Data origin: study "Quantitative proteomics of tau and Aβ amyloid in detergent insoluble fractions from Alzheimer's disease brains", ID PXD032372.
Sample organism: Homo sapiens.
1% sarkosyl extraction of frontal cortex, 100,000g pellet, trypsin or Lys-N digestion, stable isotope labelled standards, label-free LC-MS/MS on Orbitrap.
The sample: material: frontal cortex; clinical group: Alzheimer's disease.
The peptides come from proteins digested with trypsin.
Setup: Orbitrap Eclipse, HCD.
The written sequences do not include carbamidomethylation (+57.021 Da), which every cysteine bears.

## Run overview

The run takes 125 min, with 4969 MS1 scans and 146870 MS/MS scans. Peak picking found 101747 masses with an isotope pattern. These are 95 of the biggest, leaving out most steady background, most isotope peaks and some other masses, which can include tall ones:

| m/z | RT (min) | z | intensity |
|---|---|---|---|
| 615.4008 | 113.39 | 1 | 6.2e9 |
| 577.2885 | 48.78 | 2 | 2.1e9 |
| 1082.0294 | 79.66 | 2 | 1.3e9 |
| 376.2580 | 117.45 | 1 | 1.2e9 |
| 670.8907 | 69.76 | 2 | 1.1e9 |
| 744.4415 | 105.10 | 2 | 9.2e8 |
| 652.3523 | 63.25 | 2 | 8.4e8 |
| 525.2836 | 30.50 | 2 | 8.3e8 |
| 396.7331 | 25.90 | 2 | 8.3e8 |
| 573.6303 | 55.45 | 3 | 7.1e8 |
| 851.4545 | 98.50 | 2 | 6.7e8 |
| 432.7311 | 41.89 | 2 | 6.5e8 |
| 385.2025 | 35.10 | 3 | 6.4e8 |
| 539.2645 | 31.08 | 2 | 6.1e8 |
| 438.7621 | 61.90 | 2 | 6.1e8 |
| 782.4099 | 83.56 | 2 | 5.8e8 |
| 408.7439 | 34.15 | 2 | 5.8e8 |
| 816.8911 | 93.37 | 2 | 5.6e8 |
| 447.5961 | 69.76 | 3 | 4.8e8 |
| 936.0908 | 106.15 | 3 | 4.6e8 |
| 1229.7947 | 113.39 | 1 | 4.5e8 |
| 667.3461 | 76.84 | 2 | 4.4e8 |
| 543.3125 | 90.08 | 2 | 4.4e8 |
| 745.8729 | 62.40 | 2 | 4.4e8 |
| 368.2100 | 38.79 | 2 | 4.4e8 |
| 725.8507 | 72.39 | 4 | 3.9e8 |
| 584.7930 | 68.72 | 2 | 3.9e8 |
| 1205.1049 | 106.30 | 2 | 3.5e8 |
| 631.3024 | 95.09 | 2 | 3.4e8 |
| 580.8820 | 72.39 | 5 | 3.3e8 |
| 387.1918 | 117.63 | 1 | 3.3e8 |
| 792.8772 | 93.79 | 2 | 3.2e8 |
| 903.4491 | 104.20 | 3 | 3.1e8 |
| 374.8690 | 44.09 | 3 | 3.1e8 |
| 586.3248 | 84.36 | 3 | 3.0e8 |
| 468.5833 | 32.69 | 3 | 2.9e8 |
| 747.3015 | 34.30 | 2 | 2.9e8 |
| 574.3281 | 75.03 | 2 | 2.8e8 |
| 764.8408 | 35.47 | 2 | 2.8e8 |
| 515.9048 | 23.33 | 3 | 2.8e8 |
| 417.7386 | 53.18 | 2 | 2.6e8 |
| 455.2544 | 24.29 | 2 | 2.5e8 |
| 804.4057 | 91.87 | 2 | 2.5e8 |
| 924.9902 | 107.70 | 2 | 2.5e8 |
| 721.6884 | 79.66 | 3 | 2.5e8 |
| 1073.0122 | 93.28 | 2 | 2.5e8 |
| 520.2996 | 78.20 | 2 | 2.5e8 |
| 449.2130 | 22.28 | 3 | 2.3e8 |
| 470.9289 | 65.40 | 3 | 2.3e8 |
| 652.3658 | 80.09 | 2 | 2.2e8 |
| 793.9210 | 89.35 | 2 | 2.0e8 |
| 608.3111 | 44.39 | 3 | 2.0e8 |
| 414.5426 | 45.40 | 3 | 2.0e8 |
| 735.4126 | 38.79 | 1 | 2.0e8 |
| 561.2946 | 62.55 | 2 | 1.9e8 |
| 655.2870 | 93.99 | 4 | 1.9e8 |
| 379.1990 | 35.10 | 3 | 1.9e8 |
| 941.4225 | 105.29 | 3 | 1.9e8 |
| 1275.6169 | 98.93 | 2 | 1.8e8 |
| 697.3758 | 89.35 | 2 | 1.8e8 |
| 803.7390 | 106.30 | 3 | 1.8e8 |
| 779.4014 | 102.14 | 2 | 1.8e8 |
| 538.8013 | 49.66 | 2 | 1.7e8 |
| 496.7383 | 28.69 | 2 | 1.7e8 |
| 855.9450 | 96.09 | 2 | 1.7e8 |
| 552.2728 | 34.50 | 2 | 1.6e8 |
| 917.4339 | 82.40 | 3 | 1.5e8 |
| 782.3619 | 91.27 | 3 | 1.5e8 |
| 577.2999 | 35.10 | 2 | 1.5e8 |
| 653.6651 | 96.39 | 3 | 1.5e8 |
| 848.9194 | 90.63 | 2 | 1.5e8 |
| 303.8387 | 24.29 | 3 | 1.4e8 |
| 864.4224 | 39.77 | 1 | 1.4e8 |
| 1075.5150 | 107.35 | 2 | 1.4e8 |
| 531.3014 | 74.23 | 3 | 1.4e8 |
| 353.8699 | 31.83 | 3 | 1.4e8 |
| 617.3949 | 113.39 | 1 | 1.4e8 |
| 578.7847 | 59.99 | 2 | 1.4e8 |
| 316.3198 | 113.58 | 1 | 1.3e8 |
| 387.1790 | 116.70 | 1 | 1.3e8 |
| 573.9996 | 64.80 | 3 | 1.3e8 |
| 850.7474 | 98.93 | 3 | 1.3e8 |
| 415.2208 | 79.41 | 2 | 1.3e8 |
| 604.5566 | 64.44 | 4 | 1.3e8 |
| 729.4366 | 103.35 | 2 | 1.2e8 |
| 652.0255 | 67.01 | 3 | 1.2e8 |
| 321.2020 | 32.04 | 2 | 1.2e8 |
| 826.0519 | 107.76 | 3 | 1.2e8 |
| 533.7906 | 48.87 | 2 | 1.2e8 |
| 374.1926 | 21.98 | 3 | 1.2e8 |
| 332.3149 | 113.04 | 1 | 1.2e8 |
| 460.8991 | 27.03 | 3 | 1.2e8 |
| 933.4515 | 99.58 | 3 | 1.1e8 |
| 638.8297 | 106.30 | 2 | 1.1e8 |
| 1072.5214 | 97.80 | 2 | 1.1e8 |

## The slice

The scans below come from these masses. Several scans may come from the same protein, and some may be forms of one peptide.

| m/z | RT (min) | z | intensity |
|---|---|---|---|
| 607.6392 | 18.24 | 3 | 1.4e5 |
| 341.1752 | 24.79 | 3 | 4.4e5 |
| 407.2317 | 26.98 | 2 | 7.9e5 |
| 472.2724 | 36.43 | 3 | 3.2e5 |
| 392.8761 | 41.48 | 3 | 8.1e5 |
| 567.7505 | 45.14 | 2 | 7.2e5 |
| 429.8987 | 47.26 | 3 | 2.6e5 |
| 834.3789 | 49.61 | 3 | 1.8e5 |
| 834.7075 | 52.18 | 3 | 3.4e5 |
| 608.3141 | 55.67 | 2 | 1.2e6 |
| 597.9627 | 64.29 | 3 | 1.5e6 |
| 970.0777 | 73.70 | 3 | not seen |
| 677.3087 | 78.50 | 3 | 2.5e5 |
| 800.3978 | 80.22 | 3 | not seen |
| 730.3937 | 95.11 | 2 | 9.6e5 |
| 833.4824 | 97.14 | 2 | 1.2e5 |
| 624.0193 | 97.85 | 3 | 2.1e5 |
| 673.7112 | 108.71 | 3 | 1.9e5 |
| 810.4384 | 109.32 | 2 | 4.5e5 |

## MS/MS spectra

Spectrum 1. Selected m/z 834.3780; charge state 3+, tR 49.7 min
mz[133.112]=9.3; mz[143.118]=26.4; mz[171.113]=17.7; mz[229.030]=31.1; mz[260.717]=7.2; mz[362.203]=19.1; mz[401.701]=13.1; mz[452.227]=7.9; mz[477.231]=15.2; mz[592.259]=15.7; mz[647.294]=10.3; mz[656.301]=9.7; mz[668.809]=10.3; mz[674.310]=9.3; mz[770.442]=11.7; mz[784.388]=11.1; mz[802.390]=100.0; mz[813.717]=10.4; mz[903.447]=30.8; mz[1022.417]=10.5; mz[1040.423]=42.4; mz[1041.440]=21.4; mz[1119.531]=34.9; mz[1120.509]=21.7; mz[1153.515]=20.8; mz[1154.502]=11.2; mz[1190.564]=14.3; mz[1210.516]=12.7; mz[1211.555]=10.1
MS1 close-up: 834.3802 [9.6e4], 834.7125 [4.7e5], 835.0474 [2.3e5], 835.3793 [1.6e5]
Best candidate: AVTDTHENGDLGTASETPLDDGASK (confidence 0.90)
From: Golgi-associated PDZ and coiled-coil motif-containing protein (GOPC, Q9HD26)
Identified fragments: [(143.118, "a_2"), (171.113, "b_2"), (362.203, "y_4"), (401.701, "y_8++"), (452.227, "y_9++"), (477.231, "y_5"), (592.259, "y_6"), (647.294, "b_13-H2O++"), (656.301, "b_13++"), (784.388, "y_8-H2O"), (802.390, "y_8"), (903.447, "y_9"), (1022.417, "b_10-H2O"), (1040.423, "b_10"), (1119.531, "y_11"), (1153.515, "b_11"), (1190.564, "y_12"), (1210.516, "b_12")]

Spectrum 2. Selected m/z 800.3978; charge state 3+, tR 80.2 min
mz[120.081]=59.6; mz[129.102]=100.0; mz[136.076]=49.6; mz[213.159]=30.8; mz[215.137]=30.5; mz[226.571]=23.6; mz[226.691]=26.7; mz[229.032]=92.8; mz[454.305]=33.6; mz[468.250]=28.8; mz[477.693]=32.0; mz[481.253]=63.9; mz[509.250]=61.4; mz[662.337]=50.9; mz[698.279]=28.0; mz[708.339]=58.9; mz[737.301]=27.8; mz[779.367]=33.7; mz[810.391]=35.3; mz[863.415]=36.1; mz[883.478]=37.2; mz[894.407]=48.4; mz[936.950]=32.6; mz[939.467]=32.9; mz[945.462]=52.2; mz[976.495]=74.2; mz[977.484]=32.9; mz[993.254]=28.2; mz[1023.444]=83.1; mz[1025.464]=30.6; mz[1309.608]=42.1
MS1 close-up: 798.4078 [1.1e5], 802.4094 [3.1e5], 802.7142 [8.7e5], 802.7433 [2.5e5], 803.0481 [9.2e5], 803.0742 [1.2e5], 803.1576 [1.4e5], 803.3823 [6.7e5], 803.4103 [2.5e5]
Best candidate: unassigned

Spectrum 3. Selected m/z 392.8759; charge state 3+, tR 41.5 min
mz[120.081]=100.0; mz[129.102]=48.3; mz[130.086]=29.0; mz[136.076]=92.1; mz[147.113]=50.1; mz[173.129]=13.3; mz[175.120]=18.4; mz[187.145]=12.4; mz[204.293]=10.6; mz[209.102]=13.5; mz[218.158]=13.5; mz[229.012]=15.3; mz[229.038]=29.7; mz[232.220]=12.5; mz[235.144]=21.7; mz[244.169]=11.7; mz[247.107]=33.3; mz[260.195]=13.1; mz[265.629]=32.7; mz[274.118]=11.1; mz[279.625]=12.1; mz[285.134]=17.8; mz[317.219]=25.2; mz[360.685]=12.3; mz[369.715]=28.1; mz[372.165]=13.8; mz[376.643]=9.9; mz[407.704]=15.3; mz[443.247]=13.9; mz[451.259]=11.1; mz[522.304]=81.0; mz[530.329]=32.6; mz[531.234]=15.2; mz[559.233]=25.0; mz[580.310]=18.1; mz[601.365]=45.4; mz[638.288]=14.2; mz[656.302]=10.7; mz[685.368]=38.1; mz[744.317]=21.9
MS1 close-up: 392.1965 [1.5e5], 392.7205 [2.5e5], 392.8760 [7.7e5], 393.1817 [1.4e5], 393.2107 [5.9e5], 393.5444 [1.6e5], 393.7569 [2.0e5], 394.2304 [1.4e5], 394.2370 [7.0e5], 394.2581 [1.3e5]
Best candidate: QYFHAGGVGLK (confidence 0.99)
From: Protein unc-13 homolog A (UNC13A, Q9UPW8)
Identified fragments: [(120.081, "Imm-F"), (129.102, "y_1-H2O"), (130.086, "y_1-NH3"), (136.076, "Imm-Y"), (147.113, "y_1"), (209.102, "int. HA"), (260.195, "y_2"), (274.118, "b_2-H2O"), (279.625, "b_4-H2O++"), (285.134, "int. FH"), (317.219, "y_3"), (369.715, "y_8++"), (372.165, "b_7-H2O++"), (443.247, "y_9++"), (530.329, "y_6"), (559.233, "b_4-NH3"), (601.365, "y_7"), (744.317, "b_7-NH3")]

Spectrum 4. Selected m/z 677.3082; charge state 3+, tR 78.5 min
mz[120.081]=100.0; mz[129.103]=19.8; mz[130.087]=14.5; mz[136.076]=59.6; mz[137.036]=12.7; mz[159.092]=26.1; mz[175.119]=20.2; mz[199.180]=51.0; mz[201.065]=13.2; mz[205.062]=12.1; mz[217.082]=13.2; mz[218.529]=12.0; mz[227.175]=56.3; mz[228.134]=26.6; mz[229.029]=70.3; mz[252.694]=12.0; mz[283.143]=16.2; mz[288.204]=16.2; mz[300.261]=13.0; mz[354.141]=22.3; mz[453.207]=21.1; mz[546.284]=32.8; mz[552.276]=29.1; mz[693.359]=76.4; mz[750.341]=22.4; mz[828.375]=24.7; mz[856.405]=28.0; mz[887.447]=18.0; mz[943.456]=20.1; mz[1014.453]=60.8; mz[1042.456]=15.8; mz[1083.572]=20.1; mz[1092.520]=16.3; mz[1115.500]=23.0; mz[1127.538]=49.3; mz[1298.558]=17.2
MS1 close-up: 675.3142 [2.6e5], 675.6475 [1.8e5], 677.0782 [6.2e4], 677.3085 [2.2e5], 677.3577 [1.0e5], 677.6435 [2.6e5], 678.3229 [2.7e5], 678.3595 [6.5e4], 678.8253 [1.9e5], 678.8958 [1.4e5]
Best candidate: SEHVVSEFGDSYFEELR (confidence 0.99)
From: Rho guanine nucleotide exchange factor 25 (ARHGEF25, Q86VW2)
Identified fragments: [(120.081, "Imm-F"), (136.076, "Imm-Y"), (175.119, "y_1"), (217.082, "b_2"), (288.204, "y_2"), (354.141, "b_3"), (453.207, "b_4"), (546.284, "y_4"), (552.276, "b_5"), (693.359, "y_5"), (750.341, "b_7-H2O"), (856.405, "y_6"), (943.456, "y_7"), (1115.500, "y_9")]

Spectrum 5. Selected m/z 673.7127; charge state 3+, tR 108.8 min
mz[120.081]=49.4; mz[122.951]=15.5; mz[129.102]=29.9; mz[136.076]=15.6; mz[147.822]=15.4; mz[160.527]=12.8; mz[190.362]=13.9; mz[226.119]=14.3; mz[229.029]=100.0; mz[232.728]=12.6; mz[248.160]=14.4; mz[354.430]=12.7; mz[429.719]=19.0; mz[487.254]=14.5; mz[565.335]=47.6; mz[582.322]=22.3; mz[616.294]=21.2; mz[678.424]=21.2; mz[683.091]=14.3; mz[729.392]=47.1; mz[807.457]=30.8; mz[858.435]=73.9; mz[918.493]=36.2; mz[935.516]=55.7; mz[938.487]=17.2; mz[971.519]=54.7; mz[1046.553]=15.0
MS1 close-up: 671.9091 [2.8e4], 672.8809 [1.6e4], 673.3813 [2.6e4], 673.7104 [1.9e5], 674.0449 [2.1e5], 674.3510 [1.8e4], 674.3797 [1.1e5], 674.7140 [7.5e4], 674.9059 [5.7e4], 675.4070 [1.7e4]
Best candidate: NKPEIFELIQEIFAVTK (confidence 0.99)
From: Protein unc-13 homolog A (UNC13A, Q9UPW8)
Identified fragments: [(120.081, "Imm-F"), (129.102, "y_1-H2O"), (226.119, "b_2-NH3"), (248.160, "y_2"), (429.719, "b_7++"), (487.254, "int. PEIF"), (565.335, "y_5"), (582.322, "b_5"), (616.294, "int. PEIFE"), (678.424, "y_6"), (729.392, "b_6"), (807.457, "y_7"), (858.435, "b_7"), (918.493, "y_8-NH3"), (935.516, "y_8"), (971.519, "b_8")]

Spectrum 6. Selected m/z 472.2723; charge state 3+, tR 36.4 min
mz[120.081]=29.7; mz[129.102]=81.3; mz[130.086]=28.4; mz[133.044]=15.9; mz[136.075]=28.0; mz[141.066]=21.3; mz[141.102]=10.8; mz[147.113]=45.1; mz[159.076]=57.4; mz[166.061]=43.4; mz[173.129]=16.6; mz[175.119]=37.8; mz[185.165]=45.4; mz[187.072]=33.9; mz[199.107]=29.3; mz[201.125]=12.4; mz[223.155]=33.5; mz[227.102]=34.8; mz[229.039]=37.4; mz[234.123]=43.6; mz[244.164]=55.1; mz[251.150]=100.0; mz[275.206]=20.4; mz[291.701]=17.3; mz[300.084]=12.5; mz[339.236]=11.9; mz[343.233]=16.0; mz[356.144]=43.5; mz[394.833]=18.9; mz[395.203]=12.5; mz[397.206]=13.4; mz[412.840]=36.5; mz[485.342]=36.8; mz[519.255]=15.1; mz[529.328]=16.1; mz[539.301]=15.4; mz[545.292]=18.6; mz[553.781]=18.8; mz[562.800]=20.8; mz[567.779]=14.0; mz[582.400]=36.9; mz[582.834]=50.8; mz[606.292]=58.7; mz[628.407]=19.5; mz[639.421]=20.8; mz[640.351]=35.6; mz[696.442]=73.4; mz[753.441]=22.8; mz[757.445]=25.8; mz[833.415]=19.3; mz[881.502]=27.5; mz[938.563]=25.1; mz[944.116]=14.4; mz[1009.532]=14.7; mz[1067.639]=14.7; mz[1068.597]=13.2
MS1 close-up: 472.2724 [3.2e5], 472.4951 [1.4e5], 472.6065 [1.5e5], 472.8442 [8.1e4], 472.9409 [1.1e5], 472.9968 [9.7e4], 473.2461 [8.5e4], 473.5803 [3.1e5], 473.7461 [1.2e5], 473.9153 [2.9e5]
Best candidate: LHPEELGGPPLKK (confidence 0.99)
From: NGFI-A-binding protein 2 (NAB2, Q15742)
Identified fragments: [(129.102, "y_1-H2O"), (130.086, "y_1-NH3"), (147.113, "y_1"), (223.155, "a_2"), (251.150, "b_2"), (275.206, "y_2"), (291.701, "y_5++"), (339.236, "int. PLK"), (356.144, "int. PEE"), (485.342, "y_4"), (582.400, "y_5"), (582.834, "y_11++"), (606.292, "b_5"), (639.421, "y_6"), (696.442, "y_7"), (833.415, "b_8"), (938.563, "y_9")]

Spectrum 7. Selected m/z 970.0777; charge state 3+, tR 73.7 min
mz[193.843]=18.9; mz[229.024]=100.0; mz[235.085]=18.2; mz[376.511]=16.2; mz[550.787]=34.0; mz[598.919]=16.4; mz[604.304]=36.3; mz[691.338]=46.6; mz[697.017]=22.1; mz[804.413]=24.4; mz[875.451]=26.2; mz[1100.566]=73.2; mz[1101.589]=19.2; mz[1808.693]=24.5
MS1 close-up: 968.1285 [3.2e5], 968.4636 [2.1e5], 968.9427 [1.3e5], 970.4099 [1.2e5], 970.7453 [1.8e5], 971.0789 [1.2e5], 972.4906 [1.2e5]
Best candidate: ESYSDSMHSYEEFSEPQALSPTGSSR (confidence 0.60)
From: Protein unc-13 homolog A (UNC13A, Q9UPW8), if the peptide is right
Identified fragments: [(550.787, "y_11++"), (604.304, "y_6"), (691.338, "y_7"), (804.413, "y_8"), (875.451, "y_9"), (1100.566, "y_11"), (1808.693, "b_15")]

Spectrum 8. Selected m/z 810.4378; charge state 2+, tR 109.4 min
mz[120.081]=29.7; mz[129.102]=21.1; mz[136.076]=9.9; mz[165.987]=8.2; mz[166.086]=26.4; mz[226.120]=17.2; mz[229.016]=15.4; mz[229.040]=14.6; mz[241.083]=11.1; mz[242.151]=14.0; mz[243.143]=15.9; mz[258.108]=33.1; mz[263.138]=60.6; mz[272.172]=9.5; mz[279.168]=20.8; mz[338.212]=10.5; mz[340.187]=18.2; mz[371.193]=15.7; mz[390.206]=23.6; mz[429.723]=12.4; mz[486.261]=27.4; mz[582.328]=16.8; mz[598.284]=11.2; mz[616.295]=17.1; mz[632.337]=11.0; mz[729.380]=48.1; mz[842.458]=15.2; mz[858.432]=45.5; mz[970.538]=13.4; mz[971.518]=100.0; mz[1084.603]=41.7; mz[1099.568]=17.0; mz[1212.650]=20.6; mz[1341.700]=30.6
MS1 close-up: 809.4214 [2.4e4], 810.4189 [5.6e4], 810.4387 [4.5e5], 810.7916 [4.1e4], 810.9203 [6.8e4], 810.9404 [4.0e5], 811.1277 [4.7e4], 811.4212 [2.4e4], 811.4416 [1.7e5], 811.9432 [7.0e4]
Relative to scan 5, the neutral mass is about 399.26 Da lighter. Shared peaks include that scan's b_5, b_6, b_7, b_7++ and b_8. Shifted by that mass: that scan's y_6 to 279.168 (y_2 here).
Best candidate: NKPEIFELIQEIF (confidence 0.99)
From: Protein unc-13 homolog A (UNC13A, Q9UPW8)
Identified fragments: [(120.081, "Imm-F"), (166.086, "y_1"), (226.120, "b_2-NH3"), (242.151, "int. IQ"), (243.143, "b_2"), (258.108, "int. QE"), (279.168, "y_2"), (340.187, "int. PEI"), (371.193, "int. IQE"), (390.206, "y_3-H2O"), (429.723, "b_7++"), (486.261, "b_8++"), (582.328, "b_5"), (616.295, "int. PEIFE"), (632.337, "y_5-NH3"), (729.380, "b_6"), (858.432, "b_7"), (971.518, "b_8"), (1084.603, "b_9"), (1212.650, "b_10"), (1341.700, "b_11")]

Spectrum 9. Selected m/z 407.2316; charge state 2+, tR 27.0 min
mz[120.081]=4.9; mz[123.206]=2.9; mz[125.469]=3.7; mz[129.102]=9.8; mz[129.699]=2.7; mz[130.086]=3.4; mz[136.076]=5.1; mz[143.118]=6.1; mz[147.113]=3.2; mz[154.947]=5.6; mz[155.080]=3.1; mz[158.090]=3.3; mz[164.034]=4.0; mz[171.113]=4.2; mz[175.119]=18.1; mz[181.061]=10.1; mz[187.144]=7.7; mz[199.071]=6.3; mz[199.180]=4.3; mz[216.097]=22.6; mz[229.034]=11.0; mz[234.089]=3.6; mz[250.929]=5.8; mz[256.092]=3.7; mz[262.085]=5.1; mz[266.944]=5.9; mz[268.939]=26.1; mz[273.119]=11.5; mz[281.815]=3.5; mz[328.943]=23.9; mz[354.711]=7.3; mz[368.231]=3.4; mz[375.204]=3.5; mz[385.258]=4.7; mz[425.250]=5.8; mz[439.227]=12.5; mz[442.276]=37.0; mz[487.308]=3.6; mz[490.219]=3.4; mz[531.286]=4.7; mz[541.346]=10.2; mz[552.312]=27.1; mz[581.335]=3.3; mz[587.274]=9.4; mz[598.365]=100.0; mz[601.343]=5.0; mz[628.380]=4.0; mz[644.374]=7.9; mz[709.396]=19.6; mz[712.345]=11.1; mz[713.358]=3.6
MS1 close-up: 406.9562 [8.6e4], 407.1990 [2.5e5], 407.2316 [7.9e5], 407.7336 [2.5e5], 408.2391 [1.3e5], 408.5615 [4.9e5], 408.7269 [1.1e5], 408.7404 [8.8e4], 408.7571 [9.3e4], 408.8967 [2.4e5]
Best candidate: SQGVGPIR (confidence 0.99)
From: Golgi-associated PDZ and coiled-coil motif-containing protein (GOPC, Q9HD26)
Identified fragments: [(155.080, "int. GP"), (158.090, "y_1-NH3"), (175.119, "y_1"), (199.071, "b_2-NH3"), (216.097, "b_2"), (256.092, "b_3-NH3"), (273.119, "b_3"), (368.231, "y_3-NH3"), (385.258, "y_3"), (425.250, "y_4-NH3"), (442.276, "y_4"), (541.346, "y_5"), (581.335, "y_6-NH3"), (598.365, "y_6"), (709.396, "y_7-NH3")]

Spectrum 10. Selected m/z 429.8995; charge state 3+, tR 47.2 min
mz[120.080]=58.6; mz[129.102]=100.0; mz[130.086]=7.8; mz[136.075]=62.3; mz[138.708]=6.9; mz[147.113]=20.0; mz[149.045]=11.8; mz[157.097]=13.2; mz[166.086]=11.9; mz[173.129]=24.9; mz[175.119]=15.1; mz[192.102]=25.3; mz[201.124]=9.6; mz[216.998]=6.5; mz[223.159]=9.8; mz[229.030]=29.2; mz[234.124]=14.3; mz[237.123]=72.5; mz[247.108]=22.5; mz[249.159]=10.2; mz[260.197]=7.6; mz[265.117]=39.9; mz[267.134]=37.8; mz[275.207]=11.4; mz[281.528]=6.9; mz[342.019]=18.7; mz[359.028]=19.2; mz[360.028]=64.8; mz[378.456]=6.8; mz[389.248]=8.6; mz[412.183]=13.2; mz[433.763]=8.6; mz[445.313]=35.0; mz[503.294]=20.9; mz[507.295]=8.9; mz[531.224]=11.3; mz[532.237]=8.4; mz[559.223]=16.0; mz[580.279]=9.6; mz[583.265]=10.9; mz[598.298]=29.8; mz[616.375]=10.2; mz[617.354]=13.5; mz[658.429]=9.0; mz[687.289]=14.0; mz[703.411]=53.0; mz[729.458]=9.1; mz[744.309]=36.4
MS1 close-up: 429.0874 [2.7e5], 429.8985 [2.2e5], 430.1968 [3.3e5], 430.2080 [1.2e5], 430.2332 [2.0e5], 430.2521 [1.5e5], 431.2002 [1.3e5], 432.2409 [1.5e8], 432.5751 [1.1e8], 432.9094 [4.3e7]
Best candidate: [Gln->pyro-Glu]-QYFHAGGVGLKK (confidence 0.99)
From: Protein unc-13 homolog A (UNC13A, Q9UPW8)
Identified fragments: [(120.080, "Imm-F"), (129.102, "y_1-H2O"), (130.086, "y_1-NH3"), (136.075, "Imm-Y"), (147.113, "y_1"), (223.159, "y_4++"), (247.108, "a_2"), (275.207, "y_2"), (433.763, "y_9++"), (445.313, "y_4"), (507.295, "y_10++"), (559.223, "b_4"), (658.429, "y_7"), (687.289, "b_6"), (729.458, "y_8"), (744.309, "b_7")]

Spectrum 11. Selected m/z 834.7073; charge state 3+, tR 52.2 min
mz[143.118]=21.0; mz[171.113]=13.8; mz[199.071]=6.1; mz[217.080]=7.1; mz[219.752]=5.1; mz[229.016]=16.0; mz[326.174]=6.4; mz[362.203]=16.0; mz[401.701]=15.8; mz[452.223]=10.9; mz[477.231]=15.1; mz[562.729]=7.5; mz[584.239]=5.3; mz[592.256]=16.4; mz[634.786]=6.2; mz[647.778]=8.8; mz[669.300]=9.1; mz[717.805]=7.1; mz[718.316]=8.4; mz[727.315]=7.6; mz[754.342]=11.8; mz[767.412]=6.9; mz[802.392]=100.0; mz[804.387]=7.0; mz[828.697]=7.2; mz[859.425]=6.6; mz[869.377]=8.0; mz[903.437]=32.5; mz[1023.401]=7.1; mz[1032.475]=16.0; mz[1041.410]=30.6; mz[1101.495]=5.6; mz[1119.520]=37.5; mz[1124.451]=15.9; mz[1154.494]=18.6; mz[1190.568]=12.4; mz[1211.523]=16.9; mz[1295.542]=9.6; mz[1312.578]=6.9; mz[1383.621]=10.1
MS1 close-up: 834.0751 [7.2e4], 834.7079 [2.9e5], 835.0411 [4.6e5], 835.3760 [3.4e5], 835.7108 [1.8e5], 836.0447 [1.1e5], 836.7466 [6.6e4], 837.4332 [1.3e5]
Against scan 1, this peptide measures about 0.99 Da heavier. Shared peaks include that scan's y_5, y_6, y_8, y_8++, y_9, y_9++, y_11 and y_12. Shifted by that mass: scan 1's b_10 to 1041.410, b_11 to 1154.494, b_12 to 1211.523.
Best candidate: AVTDTHEN[Deamidated]GDLGTASETPLDDGASK (confidence 0.95)
From: Golgi-associated PDZ and coiled-coil motif-containing protein (GOPC, Q9HD26)
Identified fragments: [(143.118, "a_2"), (171.113, "b_2"), (199.071, "int. TD-H2O"), (217.080, "int. TD"), (362.203, "y_4"), (401.701, "y_8++"), (452.223, "y_9++"), (477.231, "y_5"), (592.256, "y_6"), (647.778, "b_13-H2O++"), (727.315, "b_15-NH3++"), (754.342, "b_7"), (802.392, "y_8"), (828.697, "parent-H2O+++"), (869.377, "b_8"), (903.437, "y_9"), (1023.401, "b_10-H2O"), (1032.475, "y_10"), (1041.410, "b_10"), (1101.495, "y_11-H2O"), (1119.520, "y_11"), (1154.494, "b_11"), (1190.568, "y_12"), (1211.523, "b_12"), (1295.542, "b_13-NH3"), (1312.578, "b_13"), (1383.621, "b_14")]

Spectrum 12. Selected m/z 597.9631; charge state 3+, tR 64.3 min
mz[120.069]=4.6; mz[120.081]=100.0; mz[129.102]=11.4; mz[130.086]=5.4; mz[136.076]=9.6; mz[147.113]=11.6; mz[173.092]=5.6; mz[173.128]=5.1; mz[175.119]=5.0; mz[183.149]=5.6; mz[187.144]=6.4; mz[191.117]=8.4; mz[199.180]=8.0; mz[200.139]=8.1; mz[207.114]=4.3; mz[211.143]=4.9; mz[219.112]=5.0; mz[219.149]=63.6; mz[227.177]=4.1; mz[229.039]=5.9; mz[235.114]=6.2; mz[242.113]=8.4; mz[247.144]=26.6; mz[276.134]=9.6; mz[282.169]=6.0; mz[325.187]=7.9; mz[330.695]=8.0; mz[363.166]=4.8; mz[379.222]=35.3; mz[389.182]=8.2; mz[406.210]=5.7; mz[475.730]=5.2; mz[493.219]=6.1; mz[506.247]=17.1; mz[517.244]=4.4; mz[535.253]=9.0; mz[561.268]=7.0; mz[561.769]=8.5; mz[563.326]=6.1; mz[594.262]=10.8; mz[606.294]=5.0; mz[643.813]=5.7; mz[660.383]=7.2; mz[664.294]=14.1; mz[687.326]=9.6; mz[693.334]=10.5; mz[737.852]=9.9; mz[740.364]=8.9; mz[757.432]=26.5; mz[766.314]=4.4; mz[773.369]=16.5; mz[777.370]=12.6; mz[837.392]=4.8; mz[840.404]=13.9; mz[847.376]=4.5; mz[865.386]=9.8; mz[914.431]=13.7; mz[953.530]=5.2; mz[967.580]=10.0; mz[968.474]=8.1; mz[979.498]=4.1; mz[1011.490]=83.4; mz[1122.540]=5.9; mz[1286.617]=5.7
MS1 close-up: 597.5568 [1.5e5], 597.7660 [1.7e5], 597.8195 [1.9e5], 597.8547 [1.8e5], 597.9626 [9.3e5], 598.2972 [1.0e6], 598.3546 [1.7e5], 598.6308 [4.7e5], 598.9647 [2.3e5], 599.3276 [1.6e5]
Best candidate: VFATSFQPHIEECVK (confidence 0.99)
From: Protein unc-13 homolog A (UNC13A, Q9UPW8)
Identified fragments: [(120.081, "Imm-F"), (129.102, "y_1-H2O"), (130.086, "y_1-NH3"), (147.113, "y_1"), (173.092, "int. AT"), (191.117, "int. FA-CO"), (219.112, "int. FA"), (219.149, "a_2"), (247.144, "b_2"), (276.134, "int. FQ"), (363.166, "int. SFQ"), (389.182, "y_3-NH3"), (406.210, "y_3"), (506.247, "y_8++"), (517.244, "y_4-H2O"), (535.253, "y_4"), (561.268, "y_9-H2O++"), (561.769, "y_9-NH3++"), (643.813, "y_10++"), (664.294, "y_5"), (687.326, "y_11++"), (737.852, "y_12++"), (766.314, "int. PHIEEC"), (773.369, "y_13++"), (777.370, "y_6"), (914.431, "y_7"), (1011.490, "y_8"), (1286.617, "y_10")]
Likely co-fragmented peptide: LLQFVTGTCR (2+), giving y_1 175.119, b_2 227.177, y_4 493.219, y_5 594.262, y_6 693.334, y_7 840.404

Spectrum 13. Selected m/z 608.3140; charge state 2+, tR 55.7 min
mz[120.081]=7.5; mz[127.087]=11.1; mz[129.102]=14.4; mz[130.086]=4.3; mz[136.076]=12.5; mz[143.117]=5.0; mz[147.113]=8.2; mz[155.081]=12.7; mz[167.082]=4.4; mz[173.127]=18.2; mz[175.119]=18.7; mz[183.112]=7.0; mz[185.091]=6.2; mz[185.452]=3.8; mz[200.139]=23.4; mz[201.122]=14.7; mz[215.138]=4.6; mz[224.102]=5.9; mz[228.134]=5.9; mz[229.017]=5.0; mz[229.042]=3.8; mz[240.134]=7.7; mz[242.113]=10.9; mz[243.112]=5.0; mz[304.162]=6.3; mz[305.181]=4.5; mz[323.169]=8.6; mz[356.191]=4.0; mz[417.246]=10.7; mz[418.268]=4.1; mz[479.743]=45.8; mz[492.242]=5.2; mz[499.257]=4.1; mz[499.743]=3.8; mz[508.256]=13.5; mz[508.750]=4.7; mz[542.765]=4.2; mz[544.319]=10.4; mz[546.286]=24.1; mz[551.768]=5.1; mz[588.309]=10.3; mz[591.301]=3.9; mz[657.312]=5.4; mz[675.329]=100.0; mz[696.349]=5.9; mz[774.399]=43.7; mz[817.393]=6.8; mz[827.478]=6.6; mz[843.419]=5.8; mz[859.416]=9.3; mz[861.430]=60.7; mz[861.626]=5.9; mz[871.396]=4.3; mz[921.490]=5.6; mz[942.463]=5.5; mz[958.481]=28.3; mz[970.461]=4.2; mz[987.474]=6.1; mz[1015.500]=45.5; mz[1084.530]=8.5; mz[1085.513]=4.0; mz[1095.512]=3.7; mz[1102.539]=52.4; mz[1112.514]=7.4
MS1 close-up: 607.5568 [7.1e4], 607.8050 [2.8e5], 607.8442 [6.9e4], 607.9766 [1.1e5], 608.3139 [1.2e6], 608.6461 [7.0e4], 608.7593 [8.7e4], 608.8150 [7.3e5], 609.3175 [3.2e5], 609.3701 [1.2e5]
Best candidate: LSGPSVEELER (confidence 0.99)
From: Golgi-associated PDZ and coiled-coil motif-containing protein (GOPC, Q9HD26)
Identified fragments: [(127.087, "int. GP-CO"), (155.081, "int. GP"), (167.082, "int. PS-H2O"), (173.127, "a_2"), (175.119, "y_1"), (183.112, "b_2-H2O"), (185.091, "int. PS"), (201.122, "b_2"), (224.102, "int. SGP-H2O"), (240.134, "b_3-H2O"), (242.113, "int. SGP"), (304.162, "y_2"), (417.246, "y_3"), (479.743, "y_8++"), (499.257, "y_9-H2O++"), (499.743, "y_9-NH3++"), (508.256, "y_9++"), (542.765, "y_10-H2O++"), (546.286, "y_4"), (551.768, "y_10++"), (657.312, "y_5-H2O"), (675.329, "y_5"), (774.399, "y_6"), (843.419, "y_7-H2O"), (861.430, "y_7"), (958.481, "y_8"), (1015.500, "y_9"), (1084.530, "y_10-H2O"), (1085.513, "y_10-NH3"), (1102.539, "y_10")]

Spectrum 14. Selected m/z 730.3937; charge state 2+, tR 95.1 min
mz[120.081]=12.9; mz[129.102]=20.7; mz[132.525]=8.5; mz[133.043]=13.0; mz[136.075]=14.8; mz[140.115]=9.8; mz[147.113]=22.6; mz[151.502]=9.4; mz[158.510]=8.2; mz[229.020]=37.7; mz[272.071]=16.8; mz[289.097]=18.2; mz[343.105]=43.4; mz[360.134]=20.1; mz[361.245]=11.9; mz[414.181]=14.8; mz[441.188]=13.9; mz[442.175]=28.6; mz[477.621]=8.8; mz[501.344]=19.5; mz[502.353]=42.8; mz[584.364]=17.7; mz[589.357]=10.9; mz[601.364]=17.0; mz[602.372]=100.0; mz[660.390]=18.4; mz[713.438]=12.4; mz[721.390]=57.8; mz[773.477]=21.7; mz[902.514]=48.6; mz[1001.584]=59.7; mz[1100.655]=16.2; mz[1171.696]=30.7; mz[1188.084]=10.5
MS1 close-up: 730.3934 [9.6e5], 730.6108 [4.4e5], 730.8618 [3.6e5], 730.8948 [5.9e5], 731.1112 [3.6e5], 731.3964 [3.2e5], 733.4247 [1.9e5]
Best candidate: QCAVVELALDTIK (confidence 0.98)
From: Protein unc-13 homolog A (UNC13A, Q9UPW8)
Identified fragments: [(129.102, "y_1-H2O"), (133.043, "Imm-C(cam)"), (147.113, "y_1"), (272.071, "b_2-NH3"), (289.097, "b_2"), (343.105, "b_3-NH3"), (360.134, "b_3"), (361.245, "y_3"), (441.188, "b_4-H2O"), (442.175, "b_4-NH3"), (589.357, "y_5"), (660.390, "y_6"), (721.390, "parent-H2O++"), (773.477, "y_7"), (902.514, "y_8"), (1001.584, "y_9"), (1100.655, "y_10"), (1171.696, "y_11")]

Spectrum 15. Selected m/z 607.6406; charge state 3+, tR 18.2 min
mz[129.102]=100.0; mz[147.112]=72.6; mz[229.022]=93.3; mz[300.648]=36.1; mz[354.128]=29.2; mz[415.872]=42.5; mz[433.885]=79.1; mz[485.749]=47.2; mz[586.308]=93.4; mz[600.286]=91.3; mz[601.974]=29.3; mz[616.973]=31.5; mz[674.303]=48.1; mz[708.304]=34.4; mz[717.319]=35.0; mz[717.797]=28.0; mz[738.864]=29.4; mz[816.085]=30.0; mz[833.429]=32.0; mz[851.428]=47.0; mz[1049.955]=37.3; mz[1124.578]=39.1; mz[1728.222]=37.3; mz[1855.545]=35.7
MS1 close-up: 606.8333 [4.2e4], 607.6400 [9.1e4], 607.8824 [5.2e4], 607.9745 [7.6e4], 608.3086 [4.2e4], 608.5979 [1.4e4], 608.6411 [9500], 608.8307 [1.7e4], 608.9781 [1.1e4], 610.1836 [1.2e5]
Best candidate: RPM[Oxidation]QAPPGHDQDSLKK (confidence 0.90)
From: Golgi-associated PDZ and coiled-coil motif-containing protein (GOPC, Q9HD26)
Identified fragments: [(129.102, "y_1-H2O"), (147.112, "y_1"), (300.648, "b_5++"), (485.749, "y_8++"), (586.308, "parent-CH4SO+++"), (600.286, "b_5"), (601.974, "parent-NH3+++"), (708.304, "b_13-H2O++"), (717.319, "b_13++"), (833.429, "y_7"), (851.428, "b_8"), (1124.578, "y_10")]

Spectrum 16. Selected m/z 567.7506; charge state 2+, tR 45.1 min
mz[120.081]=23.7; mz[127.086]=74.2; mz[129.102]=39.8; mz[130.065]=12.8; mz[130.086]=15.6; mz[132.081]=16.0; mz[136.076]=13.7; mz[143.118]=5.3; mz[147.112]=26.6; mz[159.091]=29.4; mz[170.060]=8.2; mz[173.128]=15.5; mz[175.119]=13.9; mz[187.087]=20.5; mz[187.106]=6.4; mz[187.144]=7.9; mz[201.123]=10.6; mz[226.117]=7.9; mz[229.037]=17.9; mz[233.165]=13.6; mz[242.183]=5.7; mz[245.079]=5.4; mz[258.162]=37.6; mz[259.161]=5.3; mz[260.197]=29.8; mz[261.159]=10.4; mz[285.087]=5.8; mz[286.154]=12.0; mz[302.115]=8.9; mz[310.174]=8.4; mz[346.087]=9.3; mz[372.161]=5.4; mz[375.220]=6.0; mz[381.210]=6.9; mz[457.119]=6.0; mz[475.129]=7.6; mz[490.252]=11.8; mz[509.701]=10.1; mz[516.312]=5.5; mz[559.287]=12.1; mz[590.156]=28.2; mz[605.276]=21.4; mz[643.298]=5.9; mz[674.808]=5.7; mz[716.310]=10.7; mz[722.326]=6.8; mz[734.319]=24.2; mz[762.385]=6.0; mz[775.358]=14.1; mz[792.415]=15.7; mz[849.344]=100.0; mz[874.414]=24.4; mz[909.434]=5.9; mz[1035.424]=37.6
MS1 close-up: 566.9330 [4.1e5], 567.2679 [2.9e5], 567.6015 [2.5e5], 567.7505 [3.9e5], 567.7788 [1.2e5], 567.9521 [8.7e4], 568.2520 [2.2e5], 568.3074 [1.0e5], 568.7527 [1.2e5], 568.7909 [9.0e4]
Best candidate: VWDEDDDIK (confidence 0.99)
From: Protein unc-13 homolog A (UNC13A, Q9UPW8) (or a close relative)
Identified fragments: [(129.102, "y_1-H2O"), (130.086, "y_1-NH3"), (147.112, "y_1"), (159.091, "Imm-W"), (242.183, "y_2-H2O"), (258.162, "a_2"), (260.197, "y_2"), (286.154, "b_2"), (302.115, "int. WD"), (346.087, "int. DDD"), (375.220, "y_3"), (475.129, "int. DEDD"), (490.252, "y_4"), (509.701, "y_8-NH3++"), (605.276, "y_5"), (716.310, "y_6-H2O"), (734.319, "y_6"), (849.344, "y_7"), (1035.424, "y_8")]

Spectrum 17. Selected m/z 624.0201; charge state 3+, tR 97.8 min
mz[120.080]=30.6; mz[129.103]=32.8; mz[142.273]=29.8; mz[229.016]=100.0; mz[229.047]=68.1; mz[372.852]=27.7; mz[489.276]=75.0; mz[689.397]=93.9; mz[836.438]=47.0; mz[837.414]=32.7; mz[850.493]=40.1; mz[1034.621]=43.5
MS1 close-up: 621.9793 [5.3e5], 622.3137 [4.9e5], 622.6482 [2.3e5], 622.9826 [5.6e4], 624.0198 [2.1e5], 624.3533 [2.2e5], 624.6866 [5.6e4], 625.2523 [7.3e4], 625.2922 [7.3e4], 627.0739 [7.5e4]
Best candidate: KPIPLVSDLAM[Oxidation]SLVQSR (confidence 0.90)
From: Protein unc-13 homolog A (UNC13A, Q9UPW8)
Identified fragments: [(489.276, "y_4"), (689.397, "y_6"), (836.438, "y_7"), (850.493, "b_8"), (1034.621, "b_10")]

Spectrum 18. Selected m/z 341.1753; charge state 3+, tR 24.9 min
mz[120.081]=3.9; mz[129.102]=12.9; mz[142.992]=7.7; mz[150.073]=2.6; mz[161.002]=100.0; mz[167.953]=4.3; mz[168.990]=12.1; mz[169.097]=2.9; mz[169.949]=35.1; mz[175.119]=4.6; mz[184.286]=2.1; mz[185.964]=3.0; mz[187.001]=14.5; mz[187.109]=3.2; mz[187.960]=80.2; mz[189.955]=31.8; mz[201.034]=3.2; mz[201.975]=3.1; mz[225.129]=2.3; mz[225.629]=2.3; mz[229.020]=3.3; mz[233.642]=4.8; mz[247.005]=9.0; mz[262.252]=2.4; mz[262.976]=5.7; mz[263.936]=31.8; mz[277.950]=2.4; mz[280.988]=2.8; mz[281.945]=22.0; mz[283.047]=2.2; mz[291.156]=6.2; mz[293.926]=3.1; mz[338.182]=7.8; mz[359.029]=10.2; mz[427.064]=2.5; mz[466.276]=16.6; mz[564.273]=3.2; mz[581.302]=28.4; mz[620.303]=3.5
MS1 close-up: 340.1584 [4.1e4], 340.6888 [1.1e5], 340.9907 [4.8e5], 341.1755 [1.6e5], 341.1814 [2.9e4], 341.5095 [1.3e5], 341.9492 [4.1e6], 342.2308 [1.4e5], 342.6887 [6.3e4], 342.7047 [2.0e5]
Best candidate: SHLKDHER (confidence 0.65)
From: Zinc finger and BTB domain-containing protein 14 (ZBTB14, O43829), if the peptide is right
Identified fragments: [(175.119, "y_1"), (225.129, "b_4-NH3++"), (233.642, "b_4++"), (291.156, "b_5++"), (338.182, "b_3"), (466.276, "b_4"), (564.273, "b_5-NH3"), (581.302, "b_5")]

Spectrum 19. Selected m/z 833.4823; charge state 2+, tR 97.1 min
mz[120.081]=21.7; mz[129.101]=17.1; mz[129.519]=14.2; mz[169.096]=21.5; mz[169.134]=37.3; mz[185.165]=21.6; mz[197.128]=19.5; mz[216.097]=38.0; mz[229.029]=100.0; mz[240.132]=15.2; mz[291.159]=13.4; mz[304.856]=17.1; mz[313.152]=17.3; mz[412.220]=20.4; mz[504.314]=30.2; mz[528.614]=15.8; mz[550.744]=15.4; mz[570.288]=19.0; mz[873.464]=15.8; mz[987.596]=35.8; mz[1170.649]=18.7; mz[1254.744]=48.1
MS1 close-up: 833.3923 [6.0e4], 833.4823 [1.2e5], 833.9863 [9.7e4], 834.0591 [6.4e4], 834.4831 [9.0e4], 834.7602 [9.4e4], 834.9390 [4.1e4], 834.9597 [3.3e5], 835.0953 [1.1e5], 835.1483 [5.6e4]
Best candidate: SQPVPAVPVSSIPLFK (confidence 0.90)
From: NGFI-A-binding protein 2 (NAB2, Q15742)
Identified fragments: [(120.081, "Imm-F"), (129.101, "y_1-H2O"), (216.097, "b_2"), (313.152, "b_3"), (412.220, "b_4"), (504.314, "y_4"), (987.596, "y_9"), (1254.744, "y_12")]

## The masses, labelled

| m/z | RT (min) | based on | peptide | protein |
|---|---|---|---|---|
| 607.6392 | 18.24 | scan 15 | RPM[Oxidation]QAPPGHDQDSLKK | GOPC |
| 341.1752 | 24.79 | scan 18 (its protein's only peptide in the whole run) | SHLKDHER (uncertain) | ZBTB14, if the peptide is right (rests on one peptide) |
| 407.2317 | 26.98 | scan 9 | SQGVGPIR | GOPC |
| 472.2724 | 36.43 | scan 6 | LHPEELGGPPLKK | NAB2 |
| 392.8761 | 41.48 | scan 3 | QYFHAGGVGLK | UNC13A |
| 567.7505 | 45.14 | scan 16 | VWDEDDDIK | UNC13A (or a close relative) |
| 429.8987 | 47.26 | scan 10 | [Gln->pyro-Glu]-QYFHAGGVGLKK | UNC13A |
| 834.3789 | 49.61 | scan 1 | AVTDTHENGDLGTASETPLDDGASK | GOPC |
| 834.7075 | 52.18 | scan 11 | AVTDTHEN[Deamidated]GDLGTASETPLDDGASK | GOPC |
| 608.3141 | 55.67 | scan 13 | LSGPSVEELER | GOPC |
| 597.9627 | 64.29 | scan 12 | VFATSFQPHIEECVK | UNC13A |
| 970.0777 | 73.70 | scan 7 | ESYSDSMHSYEEFSEPQALSPTGSSR (uncertain) | UNC13A, if the peptide is right |
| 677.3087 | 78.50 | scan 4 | SEHVVSEFGDSYFEELR | ARHGEF25 |
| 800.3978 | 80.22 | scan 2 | not assigned | - |
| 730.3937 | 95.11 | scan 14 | QCAVVELALDTIK | UNC13A |
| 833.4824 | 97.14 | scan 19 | SQPVPAVPVSSIPLFK | NAB2 |
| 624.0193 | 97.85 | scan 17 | KPIPLVSDLAM[Oxidation]SLVQSR | UNC13A |
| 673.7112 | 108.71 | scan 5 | NKPEIFELIQEIFAVTK | UNC13A |
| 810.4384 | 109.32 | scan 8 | NKPEIFELIQEIF | UNC13A |

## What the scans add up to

- Scans 1, 9, 11, 13 and 15: 4 peptides of Golgi-associated PDZ and coiled-coil motif-containing protein (GOPC, Q9HD26). These scans cover residues 150-160, 264-287 and 425-449 of its 462 residues.
- Scans 3, 5, 8, 10, 12, 14, 16 and 17: 8 peptides of Protein unc-13 homolog A (UNC13A, Q9UPW8). These scans cover residues 498-514, 637-653, 742-750, 1303-1317 and 1458-1482 of its 1703 residues. 1 of the peptides could also come from a close relative. Scan 7 may belong here too.
- Scans 6 and 19: 2 peptides of NGFI-A-binding protein 2 (NAB2, Q15742). These scans cover residues 114-129 and 365-377 of its 525 residues.